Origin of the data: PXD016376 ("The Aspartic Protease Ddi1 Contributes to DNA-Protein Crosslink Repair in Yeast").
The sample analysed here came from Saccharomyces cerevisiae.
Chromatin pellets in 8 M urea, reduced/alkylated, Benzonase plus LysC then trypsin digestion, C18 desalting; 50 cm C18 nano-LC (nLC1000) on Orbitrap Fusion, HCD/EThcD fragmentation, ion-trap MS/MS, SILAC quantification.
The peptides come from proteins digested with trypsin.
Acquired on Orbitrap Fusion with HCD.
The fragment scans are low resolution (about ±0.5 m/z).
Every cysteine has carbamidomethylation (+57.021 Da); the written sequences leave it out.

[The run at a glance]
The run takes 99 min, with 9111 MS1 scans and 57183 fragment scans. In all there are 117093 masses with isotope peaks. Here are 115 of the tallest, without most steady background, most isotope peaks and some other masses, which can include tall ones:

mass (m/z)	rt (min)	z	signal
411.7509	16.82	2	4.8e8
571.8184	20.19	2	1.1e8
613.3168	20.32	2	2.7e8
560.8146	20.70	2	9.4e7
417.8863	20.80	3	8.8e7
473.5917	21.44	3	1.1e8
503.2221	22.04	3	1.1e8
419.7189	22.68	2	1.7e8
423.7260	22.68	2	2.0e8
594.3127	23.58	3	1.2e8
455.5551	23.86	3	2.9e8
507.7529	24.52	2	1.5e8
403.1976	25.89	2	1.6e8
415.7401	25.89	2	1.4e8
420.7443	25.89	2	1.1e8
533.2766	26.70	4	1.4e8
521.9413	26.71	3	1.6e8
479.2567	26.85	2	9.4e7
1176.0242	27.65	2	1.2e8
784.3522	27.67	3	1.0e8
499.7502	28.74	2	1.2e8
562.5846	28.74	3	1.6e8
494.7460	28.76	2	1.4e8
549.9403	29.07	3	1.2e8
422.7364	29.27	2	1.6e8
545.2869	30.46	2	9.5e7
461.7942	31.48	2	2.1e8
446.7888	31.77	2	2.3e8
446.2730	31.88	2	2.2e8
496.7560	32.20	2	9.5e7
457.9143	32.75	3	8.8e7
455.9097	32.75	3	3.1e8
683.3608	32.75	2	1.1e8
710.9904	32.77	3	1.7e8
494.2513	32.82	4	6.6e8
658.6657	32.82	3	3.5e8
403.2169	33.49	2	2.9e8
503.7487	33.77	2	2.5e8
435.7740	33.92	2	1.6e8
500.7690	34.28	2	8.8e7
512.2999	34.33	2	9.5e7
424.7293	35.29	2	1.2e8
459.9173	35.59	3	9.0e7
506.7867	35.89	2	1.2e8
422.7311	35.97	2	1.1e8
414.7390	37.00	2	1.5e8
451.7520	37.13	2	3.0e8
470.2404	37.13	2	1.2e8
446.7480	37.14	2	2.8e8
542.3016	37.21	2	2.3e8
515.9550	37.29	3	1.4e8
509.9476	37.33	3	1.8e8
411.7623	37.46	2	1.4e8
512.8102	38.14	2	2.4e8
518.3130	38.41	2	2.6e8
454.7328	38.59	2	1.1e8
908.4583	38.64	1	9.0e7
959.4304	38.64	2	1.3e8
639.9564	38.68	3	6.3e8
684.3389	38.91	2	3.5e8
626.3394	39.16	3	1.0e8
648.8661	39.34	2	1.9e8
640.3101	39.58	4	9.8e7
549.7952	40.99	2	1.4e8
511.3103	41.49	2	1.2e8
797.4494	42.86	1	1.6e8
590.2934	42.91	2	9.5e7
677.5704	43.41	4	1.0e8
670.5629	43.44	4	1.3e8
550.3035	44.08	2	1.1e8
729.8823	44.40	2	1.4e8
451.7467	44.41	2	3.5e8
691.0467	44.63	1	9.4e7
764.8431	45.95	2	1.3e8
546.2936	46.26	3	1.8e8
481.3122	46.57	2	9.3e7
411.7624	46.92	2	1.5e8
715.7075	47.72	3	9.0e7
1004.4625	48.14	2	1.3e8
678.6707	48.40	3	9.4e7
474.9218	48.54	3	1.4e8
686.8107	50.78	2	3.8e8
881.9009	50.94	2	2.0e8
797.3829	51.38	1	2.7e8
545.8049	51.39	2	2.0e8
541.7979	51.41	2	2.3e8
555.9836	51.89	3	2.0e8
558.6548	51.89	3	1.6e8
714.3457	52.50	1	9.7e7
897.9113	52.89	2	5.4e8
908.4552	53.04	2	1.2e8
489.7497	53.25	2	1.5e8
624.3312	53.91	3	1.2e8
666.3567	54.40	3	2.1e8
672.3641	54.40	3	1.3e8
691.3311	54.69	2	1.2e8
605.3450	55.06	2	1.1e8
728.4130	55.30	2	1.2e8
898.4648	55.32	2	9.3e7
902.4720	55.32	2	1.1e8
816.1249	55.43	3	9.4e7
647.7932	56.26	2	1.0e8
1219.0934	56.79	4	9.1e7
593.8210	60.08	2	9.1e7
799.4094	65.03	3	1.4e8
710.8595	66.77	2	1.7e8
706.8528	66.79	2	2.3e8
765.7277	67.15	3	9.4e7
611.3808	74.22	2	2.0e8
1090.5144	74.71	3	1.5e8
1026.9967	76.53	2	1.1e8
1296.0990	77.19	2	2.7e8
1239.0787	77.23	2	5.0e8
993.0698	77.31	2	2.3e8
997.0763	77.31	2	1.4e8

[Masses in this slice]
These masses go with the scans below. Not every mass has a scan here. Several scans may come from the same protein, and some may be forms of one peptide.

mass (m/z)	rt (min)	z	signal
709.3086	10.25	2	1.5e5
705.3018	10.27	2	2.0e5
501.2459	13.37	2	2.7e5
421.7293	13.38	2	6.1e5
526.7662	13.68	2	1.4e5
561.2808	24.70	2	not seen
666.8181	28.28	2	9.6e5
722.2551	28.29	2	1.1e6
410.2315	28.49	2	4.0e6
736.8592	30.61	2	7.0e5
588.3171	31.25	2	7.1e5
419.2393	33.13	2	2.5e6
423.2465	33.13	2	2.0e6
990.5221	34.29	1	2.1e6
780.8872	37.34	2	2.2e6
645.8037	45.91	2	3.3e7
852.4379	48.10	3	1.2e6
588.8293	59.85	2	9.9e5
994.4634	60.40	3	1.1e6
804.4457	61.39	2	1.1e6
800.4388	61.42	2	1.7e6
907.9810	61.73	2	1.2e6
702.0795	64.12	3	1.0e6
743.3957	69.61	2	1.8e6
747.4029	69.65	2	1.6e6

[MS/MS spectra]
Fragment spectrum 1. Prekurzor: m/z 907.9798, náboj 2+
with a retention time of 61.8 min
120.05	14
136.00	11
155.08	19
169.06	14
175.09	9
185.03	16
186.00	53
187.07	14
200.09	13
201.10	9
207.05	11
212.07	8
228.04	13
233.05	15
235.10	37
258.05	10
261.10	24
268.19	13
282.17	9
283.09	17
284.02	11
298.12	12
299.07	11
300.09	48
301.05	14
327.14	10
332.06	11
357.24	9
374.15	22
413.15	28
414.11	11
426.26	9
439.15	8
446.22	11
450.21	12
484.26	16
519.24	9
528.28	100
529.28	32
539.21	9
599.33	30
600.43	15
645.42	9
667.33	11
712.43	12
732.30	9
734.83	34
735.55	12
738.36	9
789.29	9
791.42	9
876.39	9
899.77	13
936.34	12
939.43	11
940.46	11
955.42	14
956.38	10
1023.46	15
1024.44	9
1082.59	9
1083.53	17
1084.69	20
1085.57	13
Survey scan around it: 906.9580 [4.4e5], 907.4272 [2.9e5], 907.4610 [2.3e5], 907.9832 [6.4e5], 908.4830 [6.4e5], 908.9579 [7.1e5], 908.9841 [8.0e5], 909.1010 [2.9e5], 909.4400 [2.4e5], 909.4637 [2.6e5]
Rank 1: NANLATFQNELAPYIK(+8)
P(correct): 99%
Annotation:
- 528.28: y4
- 186.00: b2
- 300.09: b3
- 529.28: y4 iso1
- 599.33: y5
- 413.15: b4
- 155.08: y1
- 283.09: b3-17
- 1083.53: y9
- 484.26: b5
- 600.43: y5 iso1
- 169.06: b2-17
- 955.42: y8
- 120.05: Imm-F
- 268.19: y2
- 712.43: y6
- 136.00: Imm-Y
- 732.30: b7
- 282.17: b3-18

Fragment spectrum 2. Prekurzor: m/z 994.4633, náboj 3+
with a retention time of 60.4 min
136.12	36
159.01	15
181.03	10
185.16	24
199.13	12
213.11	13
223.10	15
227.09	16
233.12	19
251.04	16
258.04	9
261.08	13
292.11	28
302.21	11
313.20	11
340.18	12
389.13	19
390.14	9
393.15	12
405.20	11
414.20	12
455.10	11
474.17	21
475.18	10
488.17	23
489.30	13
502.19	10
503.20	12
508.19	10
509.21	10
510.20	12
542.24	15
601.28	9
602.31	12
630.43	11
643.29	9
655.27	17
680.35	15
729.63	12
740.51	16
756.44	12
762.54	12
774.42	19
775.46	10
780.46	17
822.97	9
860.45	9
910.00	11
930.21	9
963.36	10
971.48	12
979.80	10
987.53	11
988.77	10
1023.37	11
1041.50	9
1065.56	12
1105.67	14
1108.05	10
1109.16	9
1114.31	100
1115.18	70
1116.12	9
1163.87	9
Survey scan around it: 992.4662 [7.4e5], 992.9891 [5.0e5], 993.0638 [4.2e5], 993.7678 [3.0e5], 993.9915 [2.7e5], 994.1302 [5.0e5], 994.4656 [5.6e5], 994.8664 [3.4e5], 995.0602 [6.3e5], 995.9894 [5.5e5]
Rank 1: SYYQLVPEIDADTYKEDGSISNVMDK picked at isotope +1
P(correct): 70%
Other possibilities: another sequence or form (confidence 30%)
Annotation:
- 1114.31: y20^2+
- 136.12: Imm-Y
- 474.17: y4-18
- 233.12: b2-18
- 655.27: b5
- 251.04: b2
- 223.10: a2
- 542.24: b4
- 1065.56: y10 or y19^2+
- 414.20: b3
- 393.15: y3
- 963.36: b8-17
- 1163.87: y21^2+

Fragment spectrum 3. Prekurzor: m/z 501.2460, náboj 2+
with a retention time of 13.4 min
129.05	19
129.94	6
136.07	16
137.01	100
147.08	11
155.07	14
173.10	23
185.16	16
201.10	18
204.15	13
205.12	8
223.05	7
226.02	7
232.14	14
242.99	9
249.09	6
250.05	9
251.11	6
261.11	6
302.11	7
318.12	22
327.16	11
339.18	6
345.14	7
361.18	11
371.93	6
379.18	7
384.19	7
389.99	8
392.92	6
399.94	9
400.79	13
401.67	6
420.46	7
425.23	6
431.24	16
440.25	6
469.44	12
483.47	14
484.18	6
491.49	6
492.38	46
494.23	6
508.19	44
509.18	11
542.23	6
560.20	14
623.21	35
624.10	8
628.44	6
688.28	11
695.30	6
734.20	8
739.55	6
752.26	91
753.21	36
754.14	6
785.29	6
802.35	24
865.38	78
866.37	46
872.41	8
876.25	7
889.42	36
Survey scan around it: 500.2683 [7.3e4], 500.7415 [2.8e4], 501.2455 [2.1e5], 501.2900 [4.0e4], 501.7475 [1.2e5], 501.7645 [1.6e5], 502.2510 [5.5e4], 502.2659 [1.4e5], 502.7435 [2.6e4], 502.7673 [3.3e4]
Rank 1: K(+8)LEDYCR(+10)
P(correct): 99%
Annotation:
- 752.26: y5
- 865.38: y6
- 866.37: y6 iso1
- 492.38: p-18^2+
- 508.19: y3
- 753.21: y5 iso1
- 623.21: y4
- 185.16: y1
- 136.07: Imm-Y
- 232.14: b2-18
- 327.16: y2-18
- 361.18: b3-18
- 509.18: y3 iso1
- 250.05: b2
- 624.10: y4 iso1
- 345.14: y2
- 379.18: b3
- 494.23: b4

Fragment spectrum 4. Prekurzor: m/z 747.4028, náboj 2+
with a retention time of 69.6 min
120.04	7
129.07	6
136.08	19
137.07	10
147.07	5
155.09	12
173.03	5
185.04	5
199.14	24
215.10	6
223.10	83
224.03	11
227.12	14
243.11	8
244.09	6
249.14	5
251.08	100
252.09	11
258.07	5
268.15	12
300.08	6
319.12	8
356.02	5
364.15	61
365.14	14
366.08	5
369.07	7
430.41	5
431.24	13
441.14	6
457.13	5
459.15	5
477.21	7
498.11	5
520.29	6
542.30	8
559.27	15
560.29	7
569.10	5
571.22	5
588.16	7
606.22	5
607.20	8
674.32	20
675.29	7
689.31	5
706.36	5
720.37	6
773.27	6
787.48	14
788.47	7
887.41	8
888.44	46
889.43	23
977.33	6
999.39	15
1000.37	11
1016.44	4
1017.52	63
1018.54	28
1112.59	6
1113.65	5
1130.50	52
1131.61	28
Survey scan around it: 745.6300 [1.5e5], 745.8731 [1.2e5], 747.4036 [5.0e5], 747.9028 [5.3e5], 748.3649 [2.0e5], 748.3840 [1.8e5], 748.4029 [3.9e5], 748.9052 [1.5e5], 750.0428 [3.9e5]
Rank 1: SYILETIDQYLK(+8)
P(correct): 99%
Annotation:
- 251.08: b2
- 223.10: a2
- 1017.52: y8
- 364.15: b3
- 1130.50: y9
- 888.44: y7
- 1131.61: y9 iso1
- 1018.54: y8 iso1
- 889.43: y7 iso1
- 674.32: y5
- 136.08: Imm-Y
- 559.27: y4
- 999.39: y8-18
- 787.48: y6
- 365.14: b3 iso1
- 431.24: y3
- 155.09: y1
- 268.15: y2
- 1000.37: y8-18 iso1
- 542.30: y4-17
- 477.21: b4
- 675.29: y5 iso1
- 560.29: y4 iso1
- 788.47: y6 iso1
- 1112.59: y9-18
- 606.22: b5
- 459.15: b4-18
- 689.31: b6-18

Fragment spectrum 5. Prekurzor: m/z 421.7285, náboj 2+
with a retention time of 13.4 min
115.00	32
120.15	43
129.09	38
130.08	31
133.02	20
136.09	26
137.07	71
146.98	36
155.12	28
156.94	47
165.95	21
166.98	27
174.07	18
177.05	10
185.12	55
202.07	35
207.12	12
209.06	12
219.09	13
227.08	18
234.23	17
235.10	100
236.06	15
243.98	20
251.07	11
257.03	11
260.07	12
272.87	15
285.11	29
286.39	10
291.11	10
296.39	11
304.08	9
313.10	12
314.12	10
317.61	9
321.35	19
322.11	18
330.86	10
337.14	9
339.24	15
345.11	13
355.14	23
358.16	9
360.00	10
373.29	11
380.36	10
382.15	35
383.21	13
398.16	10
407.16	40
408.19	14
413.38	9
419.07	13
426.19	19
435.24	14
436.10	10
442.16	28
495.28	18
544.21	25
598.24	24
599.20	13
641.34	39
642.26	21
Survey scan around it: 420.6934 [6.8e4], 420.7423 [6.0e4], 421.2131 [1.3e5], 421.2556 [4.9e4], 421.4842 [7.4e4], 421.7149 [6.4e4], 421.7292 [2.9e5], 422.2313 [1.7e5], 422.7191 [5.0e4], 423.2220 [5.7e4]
Rank 1: SNPHFLK
P(correct): 98%
Annotation:
- 120.15: Imm-F
- 407.16: y3
- 641.34: y5
- 129.09: y1-18
- 146.98: y1
- 202.07: b2
- 544.21: y4
- 642.26: y5 iso1
- 174.07: a2
- 408.19: y3 iso1
- 419.07: b4-17
- 260.07: y2

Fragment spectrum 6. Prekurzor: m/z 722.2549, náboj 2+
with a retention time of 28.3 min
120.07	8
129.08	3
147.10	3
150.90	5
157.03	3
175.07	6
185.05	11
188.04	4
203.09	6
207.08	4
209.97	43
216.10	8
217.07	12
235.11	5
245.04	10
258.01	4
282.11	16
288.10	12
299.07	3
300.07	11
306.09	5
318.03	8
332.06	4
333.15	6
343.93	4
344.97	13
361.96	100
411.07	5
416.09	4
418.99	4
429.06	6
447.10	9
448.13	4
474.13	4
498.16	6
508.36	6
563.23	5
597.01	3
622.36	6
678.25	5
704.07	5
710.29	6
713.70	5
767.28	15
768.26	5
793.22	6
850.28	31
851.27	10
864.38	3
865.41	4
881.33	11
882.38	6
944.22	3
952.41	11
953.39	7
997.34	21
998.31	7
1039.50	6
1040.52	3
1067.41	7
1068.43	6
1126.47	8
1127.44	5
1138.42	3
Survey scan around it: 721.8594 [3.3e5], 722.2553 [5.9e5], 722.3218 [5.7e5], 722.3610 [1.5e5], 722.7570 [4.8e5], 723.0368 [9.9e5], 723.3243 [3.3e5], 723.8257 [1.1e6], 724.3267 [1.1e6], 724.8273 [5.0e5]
Rank 1: DSDEFGDDDDGEK
P(correct): 99%
Annotation:
- 850.28: y8
- 997.34: y9
- 185.05: b2-18
- 881.33: b8
- 300.07: b3-18
- 851.27: y8 iso1
- 447.10: b4
- 318.03: b3
- 1126.47: y10
- 120.07: Imm-F
- 998.31: y9 iso1
- 882.38: b8 iso1
- 429.06: b4-18
- 333.15: y3
- 203.09: b2
- 175.07: a2
- 793.22: y7
- 678.25: y6
- 563.23: y5
- 1127.44: y10 iso1
- 448.13: y4
- 129.08: y1-18
- 147.10: y1

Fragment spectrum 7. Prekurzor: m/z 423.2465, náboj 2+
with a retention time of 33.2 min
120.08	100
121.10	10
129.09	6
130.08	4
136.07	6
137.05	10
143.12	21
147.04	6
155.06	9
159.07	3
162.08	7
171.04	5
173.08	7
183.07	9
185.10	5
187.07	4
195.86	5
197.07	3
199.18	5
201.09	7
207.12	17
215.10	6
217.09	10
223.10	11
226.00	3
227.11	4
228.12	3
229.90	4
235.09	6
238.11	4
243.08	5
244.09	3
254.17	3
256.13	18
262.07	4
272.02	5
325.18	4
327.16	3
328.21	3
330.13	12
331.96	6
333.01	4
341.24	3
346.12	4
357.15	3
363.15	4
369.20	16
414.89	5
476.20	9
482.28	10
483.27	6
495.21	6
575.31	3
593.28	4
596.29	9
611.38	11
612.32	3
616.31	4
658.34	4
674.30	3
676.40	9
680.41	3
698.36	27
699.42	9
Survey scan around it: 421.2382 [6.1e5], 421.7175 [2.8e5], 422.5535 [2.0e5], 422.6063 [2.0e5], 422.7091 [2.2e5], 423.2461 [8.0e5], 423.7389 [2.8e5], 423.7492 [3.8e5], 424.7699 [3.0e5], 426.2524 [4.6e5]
Rank 1: FSEILTK(+8)
P(correct): 99%
Annotation:
- 698.36: y6
- 256.13: y2
- 207.12: a2
- 369.20: y3
- 611.38: y5
- 217.09: b2-18
- 137.05: y1-18
- 482.28: y4
- 155.06: y1
- 699.42: y6 iso1
- 235.09: b2
- 238.11: y2-18
- 593.28: y5-18
- 346.12: b3-18
- 680.41: y6-18
- 612.32: y5 iso1

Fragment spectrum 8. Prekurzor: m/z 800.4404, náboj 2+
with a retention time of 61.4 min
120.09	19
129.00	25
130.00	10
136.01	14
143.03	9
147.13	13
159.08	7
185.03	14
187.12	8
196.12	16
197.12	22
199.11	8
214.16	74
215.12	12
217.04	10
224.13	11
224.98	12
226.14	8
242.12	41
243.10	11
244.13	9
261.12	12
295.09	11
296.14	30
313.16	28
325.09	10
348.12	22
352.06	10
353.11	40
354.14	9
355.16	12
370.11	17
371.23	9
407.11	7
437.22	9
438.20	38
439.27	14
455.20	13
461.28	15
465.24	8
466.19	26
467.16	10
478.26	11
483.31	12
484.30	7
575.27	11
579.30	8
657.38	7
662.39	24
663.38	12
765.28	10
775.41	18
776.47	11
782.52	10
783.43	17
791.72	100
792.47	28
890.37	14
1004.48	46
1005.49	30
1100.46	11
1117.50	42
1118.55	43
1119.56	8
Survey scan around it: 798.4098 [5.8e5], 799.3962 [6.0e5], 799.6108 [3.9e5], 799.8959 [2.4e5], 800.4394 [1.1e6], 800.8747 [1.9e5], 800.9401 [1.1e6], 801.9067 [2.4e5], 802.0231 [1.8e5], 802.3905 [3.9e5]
Rank 1: QLAGILNDLSNLSNK
P(correct): 99%
Annotation:
- 791.72: p-18^2+
- 214.16: a2
- 1004.48: y9
- 1117.50: y10
- 242.12: b2
- 353.11: b4-17
- 296.14: b3-17
- 1005.49: y9 iso1
- 313.16: b3
- 466.19: b5-17
- 129.00: y1-18
- 662.39: y6
- 348.12: y3
- 775.41: y7
- 370.11: b4
- 461.28: y4
- 890.37: y8
- 147.13: y1
- 455.20: a5
- 663.38: y6 iso1
- 483.31: b5
- 261.12: y2
- 575.27: y5
- 295.09: b3-18
- 224.13: b2-18
- 776.47: y7 iso1
- 467.16: b5-17 iso1
- 354.14: b4-17 iso1
- 465.24: b5-18
- 579.30: b6-17

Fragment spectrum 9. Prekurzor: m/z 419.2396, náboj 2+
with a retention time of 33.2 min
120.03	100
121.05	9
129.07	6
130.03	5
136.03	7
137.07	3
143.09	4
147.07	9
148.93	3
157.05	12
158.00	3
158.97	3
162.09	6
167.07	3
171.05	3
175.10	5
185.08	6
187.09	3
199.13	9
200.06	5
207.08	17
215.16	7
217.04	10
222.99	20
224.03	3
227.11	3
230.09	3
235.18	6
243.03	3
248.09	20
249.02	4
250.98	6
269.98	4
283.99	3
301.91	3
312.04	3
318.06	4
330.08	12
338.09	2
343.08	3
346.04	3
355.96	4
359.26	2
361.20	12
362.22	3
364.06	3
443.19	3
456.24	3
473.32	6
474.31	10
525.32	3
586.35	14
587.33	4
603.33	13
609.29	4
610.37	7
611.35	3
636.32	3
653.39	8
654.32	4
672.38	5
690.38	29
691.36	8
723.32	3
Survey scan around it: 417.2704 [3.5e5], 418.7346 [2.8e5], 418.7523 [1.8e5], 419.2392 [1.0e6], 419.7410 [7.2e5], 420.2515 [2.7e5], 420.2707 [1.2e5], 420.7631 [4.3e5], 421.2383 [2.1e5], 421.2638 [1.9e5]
Against scan 7, the neutral mass is about 8.01 Da lighter. Shared peaks include scan 7's b2. Moved by the same mass: that scan's y1 to 147.07, y2 to 248.09, y3 to 361.20, y4 to 474.31, y5 to 603.33.
Rank 1: FSEILTK
P(correct): 99%
Annotation:
- 690.38: y6
- 248.09: y2
- 207.08: a2
- 586.35: y5-17
- 603.33: y5
- 361.20: y3
- 217.04: b2-18
- 474.31: y4
- 147.07: y1
- 691.36: b6
- 235.18: b2
- 129.07: y1-18
- 672.38: y6-18
- 587.33: y5-17 iso1
- 230.09: y2-18
- 364.06: b3
- 362.22: y3 iso1

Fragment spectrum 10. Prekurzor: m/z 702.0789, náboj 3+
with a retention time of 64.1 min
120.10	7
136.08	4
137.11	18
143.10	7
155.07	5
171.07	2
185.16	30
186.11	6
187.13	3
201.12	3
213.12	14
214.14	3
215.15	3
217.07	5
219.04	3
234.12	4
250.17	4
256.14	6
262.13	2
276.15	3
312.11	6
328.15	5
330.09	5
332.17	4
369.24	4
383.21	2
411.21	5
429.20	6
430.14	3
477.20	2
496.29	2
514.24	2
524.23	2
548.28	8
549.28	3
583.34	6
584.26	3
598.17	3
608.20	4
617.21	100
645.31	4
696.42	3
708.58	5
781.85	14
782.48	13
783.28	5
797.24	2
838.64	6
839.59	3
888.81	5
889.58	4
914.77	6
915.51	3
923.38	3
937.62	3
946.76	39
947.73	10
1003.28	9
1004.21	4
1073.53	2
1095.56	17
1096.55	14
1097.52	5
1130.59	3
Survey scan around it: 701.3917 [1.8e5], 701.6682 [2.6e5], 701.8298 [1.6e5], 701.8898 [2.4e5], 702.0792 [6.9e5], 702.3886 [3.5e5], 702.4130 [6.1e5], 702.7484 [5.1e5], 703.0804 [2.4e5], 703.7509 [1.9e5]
Rank 1: VLDTIFALK(+8)PSNVDTLLTK(+8)
P(correct): 99%
Annotation:
- 946.76: y17^2+
- 185.16: a2
- 137.11: y1-18
- 1095.56: y10
- 781.85: y14^2+
- 213.12: b2
- 1096.55: y10 iso1
- 1003.28: y18^2+
- 548.28: y10^2+
- 120.10: Imm-F
- 256.14: y2
- 583.34: y5
- 429.20: b4
- 838.64: y15^2+
- 328.15: b3
- 155.07: y1
- 708.58: y13^2+
- 369.24: y3
- 584.26: y5 iso1
- 524.23: b5-18

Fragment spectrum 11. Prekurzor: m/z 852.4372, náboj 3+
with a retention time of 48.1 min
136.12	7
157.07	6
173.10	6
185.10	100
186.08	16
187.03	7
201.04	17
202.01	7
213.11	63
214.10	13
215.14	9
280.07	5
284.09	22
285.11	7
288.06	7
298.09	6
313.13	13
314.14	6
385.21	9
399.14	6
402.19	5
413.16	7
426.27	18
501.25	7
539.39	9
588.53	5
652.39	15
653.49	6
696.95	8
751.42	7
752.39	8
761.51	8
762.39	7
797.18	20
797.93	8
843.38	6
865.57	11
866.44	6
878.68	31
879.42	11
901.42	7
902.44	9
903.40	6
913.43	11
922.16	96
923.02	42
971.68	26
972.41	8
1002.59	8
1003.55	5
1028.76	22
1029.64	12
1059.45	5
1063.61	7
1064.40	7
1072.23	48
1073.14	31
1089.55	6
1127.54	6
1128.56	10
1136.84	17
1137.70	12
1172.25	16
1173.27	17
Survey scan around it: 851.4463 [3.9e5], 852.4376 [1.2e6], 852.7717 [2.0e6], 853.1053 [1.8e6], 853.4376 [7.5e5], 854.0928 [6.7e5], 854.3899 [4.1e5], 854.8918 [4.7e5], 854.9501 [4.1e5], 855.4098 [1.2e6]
Rank 1: VLAESNVSYAEESSSHNVLLLQR(+10)
P(correct): 99%
Annotation:
- 185.10: y1
- 922.16: y16^2+
- 213.11: b2
- 1072.23: y19^2+
- 878.68: y15^2+
- 971.68: y17^2+
- 1028.76: y18^2+
- 284.09: b3
- 797.18: y14^2+
- 426.27: y3
- 1136.84: y20^2+
- 1172.25: y21^2+
- 652.39: y5
- 313.13: y2
- 913.43: y16-17^2+ or y16-18^2+
- 865.57: y7
- 385.21: a4
- 539.39: y4
- 761.51: y13^2+
- 696.95: y12^2+
- 1002.59: y8
- 751.42: y6
- 413.16: b4
- 136.12: Imm-Y
- 866.44: y7 iso1
- 157.07: y2^2+
- 1127.54: y20-18^2+
- 653.49: y5 iso1
- 1089.55: y9
- 1003.55: y8 iso1

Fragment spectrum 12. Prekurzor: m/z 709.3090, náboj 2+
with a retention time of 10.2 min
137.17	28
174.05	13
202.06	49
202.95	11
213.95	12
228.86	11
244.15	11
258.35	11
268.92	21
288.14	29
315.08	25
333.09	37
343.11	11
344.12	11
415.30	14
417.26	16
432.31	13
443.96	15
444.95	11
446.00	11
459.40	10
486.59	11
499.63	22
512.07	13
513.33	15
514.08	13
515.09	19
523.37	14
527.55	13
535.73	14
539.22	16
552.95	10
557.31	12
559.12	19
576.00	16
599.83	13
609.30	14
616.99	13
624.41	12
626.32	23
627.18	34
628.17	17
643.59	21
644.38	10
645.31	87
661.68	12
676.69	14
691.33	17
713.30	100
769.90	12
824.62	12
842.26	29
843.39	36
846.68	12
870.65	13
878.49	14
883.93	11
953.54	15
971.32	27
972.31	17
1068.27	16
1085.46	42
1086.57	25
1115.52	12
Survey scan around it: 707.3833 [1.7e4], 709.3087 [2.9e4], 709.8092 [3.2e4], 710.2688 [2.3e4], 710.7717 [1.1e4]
Rank 1: NSMNEESSGNVNK(+8)
P(correct): 99%
Annotation:
- 713.30: y7
- 202.06: b2
- 1085.46: y10
- 333.09: b3
- 842.26: y8
- 971.32: y9
- 1086.57: y10 iso1
- 315.08: b3-18
- 626.32: y6
- 559.12: b5-17
- 972.31: y9 iso1
- 576.00: b5
- 539.22: y5
- 174.05: a2

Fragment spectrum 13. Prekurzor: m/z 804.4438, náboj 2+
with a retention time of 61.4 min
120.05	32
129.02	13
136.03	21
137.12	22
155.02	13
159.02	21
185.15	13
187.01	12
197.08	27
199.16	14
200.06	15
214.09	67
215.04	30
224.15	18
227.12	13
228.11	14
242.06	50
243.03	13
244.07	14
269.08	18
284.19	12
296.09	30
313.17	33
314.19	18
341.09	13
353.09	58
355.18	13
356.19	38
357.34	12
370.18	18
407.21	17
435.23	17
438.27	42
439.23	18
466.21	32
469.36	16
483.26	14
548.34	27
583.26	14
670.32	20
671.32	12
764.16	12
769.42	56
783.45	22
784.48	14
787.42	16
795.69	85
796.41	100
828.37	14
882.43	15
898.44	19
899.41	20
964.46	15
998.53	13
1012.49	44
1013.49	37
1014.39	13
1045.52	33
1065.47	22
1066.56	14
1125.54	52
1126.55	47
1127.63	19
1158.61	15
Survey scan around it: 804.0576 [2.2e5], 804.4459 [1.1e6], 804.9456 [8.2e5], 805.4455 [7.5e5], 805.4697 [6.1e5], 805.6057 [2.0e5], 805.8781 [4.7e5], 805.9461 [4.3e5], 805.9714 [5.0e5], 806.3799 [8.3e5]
Against scan 8, this peptide measures about 8.01 Da heavier. The peaks in common include scan 8's b2, b3, b4 and b5. Moved by the same mass: scan 8's y1 to 155.02, y2 to 269.08, y3 to 356.19, y4 to 469.36, y5 to 583.26.
Rank 1: QLAGILNDLSNLSNK(+8)
P(correct): 99%
Annotation:
- 796.41: p-17^2+
- 795.69: p-18^2+
- 214.09: a2
- 353.09: b4-17
- 1125.54: y10
- 242.06: b2
- 1012.49: y9
- 356.19: y3
- 313.17: b3
- 466.21: b5-17
- 296.09: b3-17
- 137.12: y1-18
- 783.45: y7
- 670.32: y6
- 898.44: y8
- 269.08: y2
- 224.15: b2-18
- 370.18: b4
- 469.36: y4
- 483.26: b5
- 784.48: y7 iso1
- 583.26: y5
- 155.02: y1
- 357.34: y3 iso1

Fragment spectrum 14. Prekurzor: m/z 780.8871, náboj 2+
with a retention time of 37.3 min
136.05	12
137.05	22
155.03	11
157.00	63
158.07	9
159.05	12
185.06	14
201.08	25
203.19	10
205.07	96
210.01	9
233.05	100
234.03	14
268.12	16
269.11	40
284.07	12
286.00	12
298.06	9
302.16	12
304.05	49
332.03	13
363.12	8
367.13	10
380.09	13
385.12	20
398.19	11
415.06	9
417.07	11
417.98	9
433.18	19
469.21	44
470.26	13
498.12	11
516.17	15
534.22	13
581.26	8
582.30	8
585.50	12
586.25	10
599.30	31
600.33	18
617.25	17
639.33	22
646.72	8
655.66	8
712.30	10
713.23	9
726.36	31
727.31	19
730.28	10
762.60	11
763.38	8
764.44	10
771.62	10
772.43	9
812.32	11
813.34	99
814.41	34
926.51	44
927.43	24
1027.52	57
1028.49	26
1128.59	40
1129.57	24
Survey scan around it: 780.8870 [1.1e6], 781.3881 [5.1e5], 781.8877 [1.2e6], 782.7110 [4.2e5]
Rank 1: TMAETTISSGLAENK(+8)
P(correct): 99%
Annotation:
- 233.05: b2
- 813.34: y8
- 205.07: a2
- 1027.52: y10
- 304.05: b3
- 926.51: y9
- 469.21: y4
- 269.11: y2
- 1128.59: y11
- 814.41: y8 iso1
- 726.36: y7
- 1028.49: y10 iso1
- 927.43: y9 iso1
- 1129.57: y11 iso1
- 639.33: y6
- 137.05: y1-18
- 433.18: b4
- 727.31: y7 iso1
- 617.25: b6-18
- 516.17: b5-18
- 470.26: y4 iso1
- 534.22: b5
- 286.00: b3-18
- 155.03: y1
- 398.19: y3
- 730.28: b7-18
- 415.06: b4-18
- 582.30: y5

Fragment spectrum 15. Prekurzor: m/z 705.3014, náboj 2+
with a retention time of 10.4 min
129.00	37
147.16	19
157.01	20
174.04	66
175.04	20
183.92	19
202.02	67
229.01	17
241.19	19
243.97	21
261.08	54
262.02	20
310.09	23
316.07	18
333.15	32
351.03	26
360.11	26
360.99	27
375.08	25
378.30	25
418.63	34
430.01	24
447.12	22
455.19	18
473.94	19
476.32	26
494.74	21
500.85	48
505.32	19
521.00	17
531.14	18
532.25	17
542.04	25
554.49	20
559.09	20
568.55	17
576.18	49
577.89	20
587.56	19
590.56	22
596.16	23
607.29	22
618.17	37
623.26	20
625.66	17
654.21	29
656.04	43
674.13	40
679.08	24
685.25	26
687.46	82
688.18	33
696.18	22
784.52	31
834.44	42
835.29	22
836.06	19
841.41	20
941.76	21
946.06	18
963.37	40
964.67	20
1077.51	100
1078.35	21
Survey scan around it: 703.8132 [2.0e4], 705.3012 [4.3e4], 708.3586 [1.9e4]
Against scan 12, this peptide measures about 8.02 Da lighter. The peaks in common include that scan's b2, b3 and b5. Shifted by that mass: scan 12's y5 to 531.14, y6 to 618.17, y8 to 834.44, y9 to 963.37, y10 to 1077.51.
Rank 1: NSMNEESSGNVNK
P(correct): 99%
Annotation:
- 1077.51: y10
- 202.02: b2
- 174.04: a2
- 261.08: y2
- 576.18: b5
- 834.44: y8
- 963.37: y9
- 618.17: y6
- 129.00: y1-18
- 333.15: b3
- 360.11: y3
- 430.01: b4-17
- 835.29: y8 iso1
- 696.18: p-18^2+
- 447.12: b4
- 1078.35: y10 iso1
- 559.09: b5-17
- 183.92: b2-18
- 147.16: y1
- 531.14: y5
- 316.07: b3-17

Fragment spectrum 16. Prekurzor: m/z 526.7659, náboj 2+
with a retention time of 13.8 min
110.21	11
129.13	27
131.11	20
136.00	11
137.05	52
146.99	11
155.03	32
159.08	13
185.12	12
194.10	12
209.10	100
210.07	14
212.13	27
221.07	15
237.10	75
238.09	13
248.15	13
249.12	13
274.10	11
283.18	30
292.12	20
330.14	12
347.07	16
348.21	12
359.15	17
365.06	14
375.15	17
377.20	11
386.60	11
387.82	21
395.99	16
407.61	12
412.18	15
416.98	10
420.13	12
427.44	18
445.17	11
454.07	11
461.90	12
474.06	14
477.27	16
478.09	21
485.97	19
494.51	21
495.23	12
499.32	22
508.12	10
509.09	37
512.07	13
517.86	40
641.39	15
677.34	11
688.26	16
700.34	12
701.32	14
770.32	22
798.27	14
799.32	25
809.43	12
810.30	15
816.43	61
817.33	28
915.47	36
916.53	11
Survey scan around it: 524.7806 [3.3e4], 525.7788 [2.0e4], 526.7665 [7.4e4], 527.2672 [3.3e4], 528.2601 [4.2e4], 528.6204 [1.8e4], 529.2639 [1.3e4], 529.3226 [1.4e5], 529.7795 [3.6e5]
Rank 1: HVQFEEAGK(+8)
P(correct): 99%
Annotation:
- 209.10: a2
- 237.10: b2
- 816.43: y7
- 137.05: y1-18
- 517.86: p-18^2+
- 915.47: y8
- 155.03: y1
- 283.18: y3
- 817.33: y7 iso1
- 212.13: y2
- 799.32: y7-17
- 770.32: b6
- 347.07: b3-18
- 688.26: y6
- 641.39: b5
- 412.18: y4
- 365.06: b3
- 194.10: y2-18
- 495.23: b4-17
- 916.53: y8 iso1

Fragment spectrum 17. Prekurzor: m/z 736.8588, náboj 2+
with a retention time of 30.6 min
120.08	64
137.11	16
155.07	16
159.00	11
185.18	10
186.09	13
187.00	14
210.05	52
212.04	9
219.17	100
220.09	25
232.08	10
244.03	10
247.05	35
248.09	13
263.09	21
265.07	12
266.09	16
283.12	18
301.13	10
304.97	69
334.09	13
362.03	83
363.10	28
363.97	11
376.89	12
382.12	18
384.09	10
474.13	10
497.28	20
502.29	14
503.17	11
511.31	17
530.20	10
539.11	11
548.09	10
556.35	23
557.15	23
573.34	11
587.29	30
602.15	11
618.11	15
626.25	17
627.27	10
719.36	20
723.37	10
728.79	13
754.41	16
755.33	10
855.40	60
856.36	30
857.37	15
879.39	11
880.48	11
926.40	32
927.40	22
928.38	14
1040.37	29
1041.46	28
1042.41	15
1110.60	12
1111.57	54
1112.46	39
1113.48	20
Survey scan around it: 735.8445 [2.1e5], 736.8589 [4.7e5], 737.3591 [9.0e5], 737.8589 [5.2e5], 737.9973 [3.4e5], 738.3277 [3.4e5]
Rank 1: VFDANATQEDVQK(+8)
P(correct): 99%
Annotation:
- 219.17: a2
- 362.03: b3
- 120.08: Imm-F
- 855.40: y7
- 1111.57: y10
- 1112.46: y10 iso1
- 247.05: b2
- 926.40: y8
- 856.36: y7 iso1
- 1040.37: y9
- 363.10: b3 iso1
- 556.35: y10^2+
- 927.40: y8 iso1
- 719.36: b7
- 497.28: y4
- 283.12: y2
- 382.12: y3
- 626.25: y5
- 754.41: y6
- 266.09: y2-17
- 137.11: y1-18
- 155.07: y1
- 618.11: b6
- 334.09: a3
- 265.07: y2-18
- 755.33: y6 iso1
- 530.20: b5-17

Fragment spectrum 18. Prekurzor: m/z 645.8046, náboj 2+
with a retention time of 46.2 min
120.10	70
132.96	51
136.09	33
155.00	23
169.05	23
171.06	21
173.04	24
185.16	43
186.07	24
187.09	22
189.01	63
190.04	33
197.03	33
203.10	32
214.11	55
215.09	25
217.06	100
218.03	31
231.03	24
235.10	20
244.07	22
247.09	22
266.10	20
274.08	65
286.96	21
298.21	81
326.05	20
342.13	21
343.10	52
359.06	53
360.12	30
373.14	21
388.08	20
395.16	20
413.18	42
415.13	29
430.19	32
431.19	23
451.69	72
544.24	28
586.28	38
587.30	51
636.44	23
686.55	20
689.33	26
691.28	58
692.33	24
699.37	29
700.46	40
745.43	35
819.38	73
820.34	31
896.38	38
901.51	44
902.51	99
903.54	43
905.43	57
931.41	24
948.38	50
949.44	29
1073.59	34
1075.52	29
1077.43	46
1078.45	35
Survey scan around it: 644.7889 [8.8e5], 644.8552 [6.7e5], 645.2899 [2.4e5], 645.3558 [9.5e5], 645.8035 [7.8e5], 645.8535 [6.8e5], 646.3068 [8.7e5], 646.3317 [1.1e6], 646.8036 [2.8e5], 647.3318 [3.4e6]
Rank 1: VNEEQFMDLR(+10)
P(correct): 99%
Annotation:
- 298.21: y2
- 819.38: y6
- 120.10: Imm-F
- 691.28: y5
- 214.11: b2
- 343.10: b3
- 948.38: y7
- 1077.43: y8
- 185.16: y1
- 413.18: y3
- 1078.45: y8 iso1
- 197.03: b2-17
- 820.34: y6 iso1
- 949.44: y7 iso1
- 544.24: y4
- 931.41: y7-17
- 692.33: y5 iso1
- 326.05: b3-17
- 395.16: y3-18

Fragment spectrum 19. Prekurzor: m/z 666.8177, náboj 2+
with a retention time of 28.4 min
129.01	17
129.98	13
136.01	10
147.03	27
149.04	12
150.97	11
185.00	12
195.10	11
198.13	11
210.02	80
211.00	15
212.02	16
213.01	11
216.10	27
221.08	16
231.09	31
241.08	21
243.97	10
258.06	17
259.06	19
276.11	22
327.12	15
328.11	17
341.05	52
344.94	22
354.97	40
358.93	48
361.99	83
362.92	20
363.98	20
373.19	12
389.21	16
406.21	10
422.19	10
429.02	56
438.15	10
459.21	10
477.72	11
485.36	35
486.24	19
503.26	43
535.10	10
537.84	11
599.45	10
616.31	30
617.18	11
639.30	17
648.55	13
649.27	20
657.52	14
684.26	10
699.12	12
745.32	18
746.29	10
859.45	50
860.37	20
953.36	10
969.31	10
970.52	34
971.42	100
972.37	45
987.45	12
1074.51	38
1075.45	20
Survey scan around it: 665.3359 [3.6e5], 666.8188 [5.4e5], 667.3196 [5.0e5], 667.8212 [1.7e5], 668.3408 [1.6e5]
Rank 1: EESQNEINLEK
P(correct): 99%
Annotation:
- 859.45: y7
- 503.26: y4
- 1074.51: y9
- 231.09: a2
- 616.31: y5
- 147.03: y1
- 276.11: y2
- 241.08: b2-18
- 860.37: y7 iso1
- 1075.45: y9 iso1
- 259.06: b2
- 745.32: y6
- 328.11: b3-18
- 129.01: y1-18
- 389.21: y3
- 373.19: y6^2+
- 987.45: y8
- 537.84: y9^2+
- 617.18: y5 iso1
- 746.29: y6 iso1

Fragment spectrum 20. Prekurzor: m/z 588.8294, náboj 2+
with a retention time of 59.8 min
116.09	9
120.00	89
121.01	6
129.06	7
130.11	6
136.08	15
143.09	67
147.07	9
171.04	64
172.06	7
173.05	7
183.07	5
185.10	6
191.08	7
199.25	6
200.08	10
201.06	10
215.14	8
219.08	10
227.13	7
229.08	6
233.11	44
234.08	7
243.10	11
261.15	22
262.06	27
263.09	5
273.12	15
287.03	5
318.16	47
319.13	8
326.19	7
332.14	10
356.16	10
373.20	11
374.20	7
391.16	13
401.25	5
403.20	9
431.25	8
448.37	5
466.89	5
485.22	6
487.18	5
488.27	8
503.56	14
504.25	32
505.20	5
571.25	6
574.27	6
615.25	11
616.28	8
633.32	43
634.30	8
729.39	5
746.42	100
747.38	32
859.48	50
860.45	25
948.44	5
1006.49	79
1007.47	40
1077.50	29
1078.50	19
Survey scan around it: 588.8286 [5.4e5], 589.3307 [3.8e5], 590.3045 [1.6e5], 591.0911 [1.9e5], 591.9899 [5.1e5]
Rank 1: VAFLLELEDK
P(correct): 99%
Annotation:
- 746.42: y6
- 120.00: Imm-F
- 1006.49: y8
- 143.09: a2
- 171.04: b2
- 859.48: y7
- 318.16: b3
- 633.32: y5
- 1007.47: y8 iso1
- 747.38: y6 iso1
- 504.25: y4
- 1077.50: y9
- 262.06: y2
- 860.45: y7 iso1
- 1078.50: y9 iso1
- 391.16: y3
- 373.20: y3-18
- 615.25: y5-18
- 147.07: y1
- 403.20: a4
- 634.30: y5 iso1
- 431.25: b4
- 129.06: y1-18
- 729.39: y6-17
- 505.20: y4 iso1
- 487.18: y4-17

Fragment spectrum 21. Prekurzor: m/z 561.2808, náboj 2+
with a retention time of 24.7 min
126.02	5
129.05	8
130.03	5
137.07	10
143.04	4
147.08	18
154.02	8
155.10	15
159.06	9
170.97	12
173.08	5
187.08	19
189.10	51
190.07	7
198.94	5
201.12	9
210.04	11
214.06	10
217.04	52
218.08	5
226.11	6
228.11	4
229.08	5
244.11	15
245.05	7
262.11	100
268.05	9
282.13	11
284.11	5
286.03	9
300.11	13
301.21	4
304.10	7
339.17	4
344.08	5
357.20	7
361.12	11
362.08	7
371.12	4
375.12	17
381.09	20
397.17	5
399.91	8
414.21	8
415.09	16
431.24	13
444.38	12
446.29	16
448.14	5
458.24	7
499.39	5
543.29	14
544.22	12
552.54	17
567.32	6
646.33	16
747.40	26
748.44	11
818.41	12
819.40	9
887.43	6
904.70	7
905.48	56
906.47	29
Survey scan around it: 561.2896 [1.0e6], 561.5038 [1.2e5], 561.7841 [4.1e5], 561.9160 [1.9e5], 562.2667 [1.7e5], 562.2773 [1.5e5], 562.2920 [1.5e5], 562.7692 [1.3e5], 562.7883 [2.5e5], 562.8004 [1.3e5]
Rank 1: SESATSQYLK(+8)
P(correct): 99%
Annotation:
- 905.48: y8
- 217.04: b2
- 189.10: a2
- 906.47: y8 iso1
- 747.40: y6
- 552.54: p-18^2+
- 375.12: b4
- 646.33: y5
- 155.10: y1
- 431.24: y3
- 818.41: y7
- 748.44: y6 iso1
- 137.07: y1-18
- 286.03: b3-18
- 268.05: y2
- 414.21: y3-17
- 458.24: b5-18
- 357.20: b4-18
- 304.10: b3
- 887.43: y8-18
- 448.14: a5
- 198.94: b2-18

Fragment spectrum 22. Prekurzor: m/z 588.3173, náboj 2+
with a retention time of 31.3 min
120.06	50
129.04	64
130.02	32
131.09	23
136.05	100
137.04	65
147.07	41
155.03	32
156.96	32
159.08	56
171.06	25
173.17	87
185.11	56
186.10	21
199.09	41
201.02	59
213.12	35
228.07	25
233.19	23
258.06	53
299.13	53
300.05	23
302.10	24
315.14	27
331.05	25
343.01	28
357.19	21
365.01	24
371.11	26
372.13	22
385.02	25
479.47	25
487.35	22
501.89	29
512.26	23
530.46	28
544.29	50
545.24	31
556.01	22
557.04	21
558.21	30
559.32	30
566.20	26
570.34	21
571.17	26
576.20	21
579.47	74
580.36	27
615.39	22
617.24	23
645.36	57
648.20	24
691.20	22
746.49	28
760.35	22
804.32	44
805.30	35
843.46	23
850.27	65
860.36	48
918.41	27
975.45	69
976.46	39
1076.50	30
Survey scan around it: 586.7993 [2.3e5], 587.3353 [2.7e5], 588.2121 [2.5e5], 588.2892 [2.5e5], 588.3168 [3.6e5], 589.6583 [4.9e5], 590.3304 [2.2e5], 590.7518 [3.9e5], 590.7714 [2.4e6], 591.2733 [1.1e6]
Rank 1: VTDNTTGLNLK
P(correct): 99%
Annotation:
- 173.17: a2
- 579.47: p-18^2+
- 975.45: y9
- 129.04: y1-18
- 201.02: b2
- 645.36: y6
- 544.29: y5
- 860.36: y8
- 147.07: y1
- 976.46: y9 iso1
- 1076.50: y10
- 746.49: y7
- 487.35: y4
- 357.19: y3-17

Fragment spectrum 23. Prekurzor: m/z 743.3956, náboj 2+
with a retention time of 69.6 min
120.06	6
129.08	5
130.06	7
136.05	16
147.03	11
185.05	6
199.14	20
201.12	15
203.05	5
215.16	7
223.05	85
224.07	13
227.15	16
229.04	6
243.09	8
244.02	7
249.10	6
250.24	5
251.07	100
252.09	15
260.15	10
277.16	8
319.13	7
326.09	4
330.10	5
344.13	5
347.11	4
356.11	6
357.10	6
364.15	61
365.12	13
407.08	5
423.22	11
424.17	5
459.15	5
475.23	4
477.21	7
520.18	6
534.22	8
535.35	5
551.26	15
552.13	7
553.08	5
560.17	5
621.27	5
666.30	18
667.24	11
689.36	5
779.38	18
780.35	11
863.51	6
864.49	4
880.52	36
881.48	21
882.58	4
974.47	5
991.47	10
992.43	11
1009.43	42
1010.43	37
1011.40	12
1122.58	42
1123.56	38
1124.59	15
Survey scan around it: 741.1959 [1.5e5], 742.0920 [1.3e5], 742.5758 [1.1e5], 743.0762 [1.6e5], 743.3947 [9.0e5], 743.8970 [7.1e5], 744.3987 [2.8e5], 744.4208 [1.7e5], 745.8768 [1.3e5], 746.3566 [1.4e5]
Compared with scan 4, the neutral mass is about 8.01 Da lighter. The peaks in common include that scan's b2, b3 and b4. Moved by the same mass: scan 4's y1 to 147.03, y2 to 260.15, y3 to 423.22, y4 to 551.26, y5 to 666.30.
Rank 1: SYILETIDQYLK
P(correct): 99%
Annotation:
- 251.07: b2
- 223.05: a2
- 364.15: b3
- 1009.43: y8
- 1122.58: y9
- 880.52: y7
- 881.48: y7 iso1
- 666.30: y5
- 779.38: y6
- 136.05: Imm-Y
- 551.26: y4
- 365.12: b3 iso1
- 992.43: y8-17
- 423.22: y3
- 780.35: y6 iso1
- 147.03: y1
- 991.47: y8-18
- 260.15: y2
- 243.09: y2-17
- 534.22: y4-17
- 477.21: b4
- 552.13: y4 iso1
- 130.06: y1-17
- 863.51: y7-17
- 689.36: b6-18
- 459.15: b4-18
- 129.08: y1-18
- 347.11: b3-17
- 864.49: y7-17 iso1

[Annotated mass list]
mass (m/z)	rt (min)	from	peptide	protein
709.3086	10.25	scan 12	NSMNEESSGNVNK(+8)	RRP12
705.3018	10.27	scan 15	NSMNEESSGNVNK	RRP12
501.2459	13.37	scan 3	K(+8)LEDYCR(+10)	NUP49
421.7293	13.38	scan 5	SNPHFLK	RRP12
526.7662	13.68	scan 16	HVQFEEAGK(+8)	RBA50
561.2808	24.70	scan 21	SESATSQYLK(+8)	NUP49
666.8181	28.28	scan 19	EESQNEINLEK	RBA50
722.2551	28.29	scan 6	DSDEFGDDDDGEK	RRP12
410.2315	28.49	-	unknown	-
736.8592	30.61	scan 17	VFDANATQEDVQK(+8)	SMY1
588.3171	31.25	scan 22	VTDNTTGLNLK	SMY1
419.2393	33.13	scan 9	FSEILTK	RRP12
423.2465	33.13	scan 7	FSEILTK(+8)	RRP12
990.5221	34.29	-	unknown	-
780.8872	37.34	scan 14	TMAETTISSGLAENK(+8)	RRP12
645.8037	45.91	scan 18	VNEEQFMDLR(+10)	RRP12
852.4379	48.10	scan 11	VLAESNVSYAEESSSHNVLLLQR(+10)	RRP12
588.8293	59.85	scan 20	VAFLLELEDK	RRP12
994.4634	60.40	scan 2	SYYQLVPEIDADTYKEDGSISNVMDK picked at isotope +1 (uncertain)	RBA50, if the peptide is right
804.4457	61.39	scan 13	QLAGILNDLSNLSNK(+8)	RRP12
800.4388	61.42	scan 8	QLAGILNDLSNLSNK	RRP12
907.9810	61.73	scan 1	NANLATFQNELAPYIK(+8)	RRP12
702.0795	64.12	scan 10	VLDTIFALK(+8)PSNVDTLLTK(+8)	RRP12
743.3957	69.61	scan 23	SYILETIDQYLK	RRP12
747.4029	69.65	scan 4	SYILETIDQYLK(+8)	RRP12

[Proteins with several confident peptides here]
- Scans 1, 4, 5, 6, 7, 8, 9, 10, 11, 12, 13, 14, 15, 18, 20 and 23: 12 peptides of Ribosomal RNA-processing protein 12 (RRP12, Q12754). These scans cover residues 6-15, 107-113, 211-225, 293-307, 311-329, 448-454, 464-473, 523-538, 610-632, 669-680, 700-712 and 1185-1197 of its 1228 residues.
- Scans 3 and 21: 2 peptides of Nucleoporin NUP49/NSP49 (NUP49, Q02199). These scans cover residues 318-327 and 383-389 of its 472 residues.
- Scans 16 and 19: 2 peptides of RNA polymerase II-associated protein RBA50 (RBA50, Q04418). These scans cover residues 178-186 and 231-241 of its 439 residues. Scan 2 may belong here too.
- Scans 17 and 22: 2 peptides of Kinesin-related protein SMY1 (SMY1, P32364). These scans cover residues 80-92 and 368-378 of its 656 residues.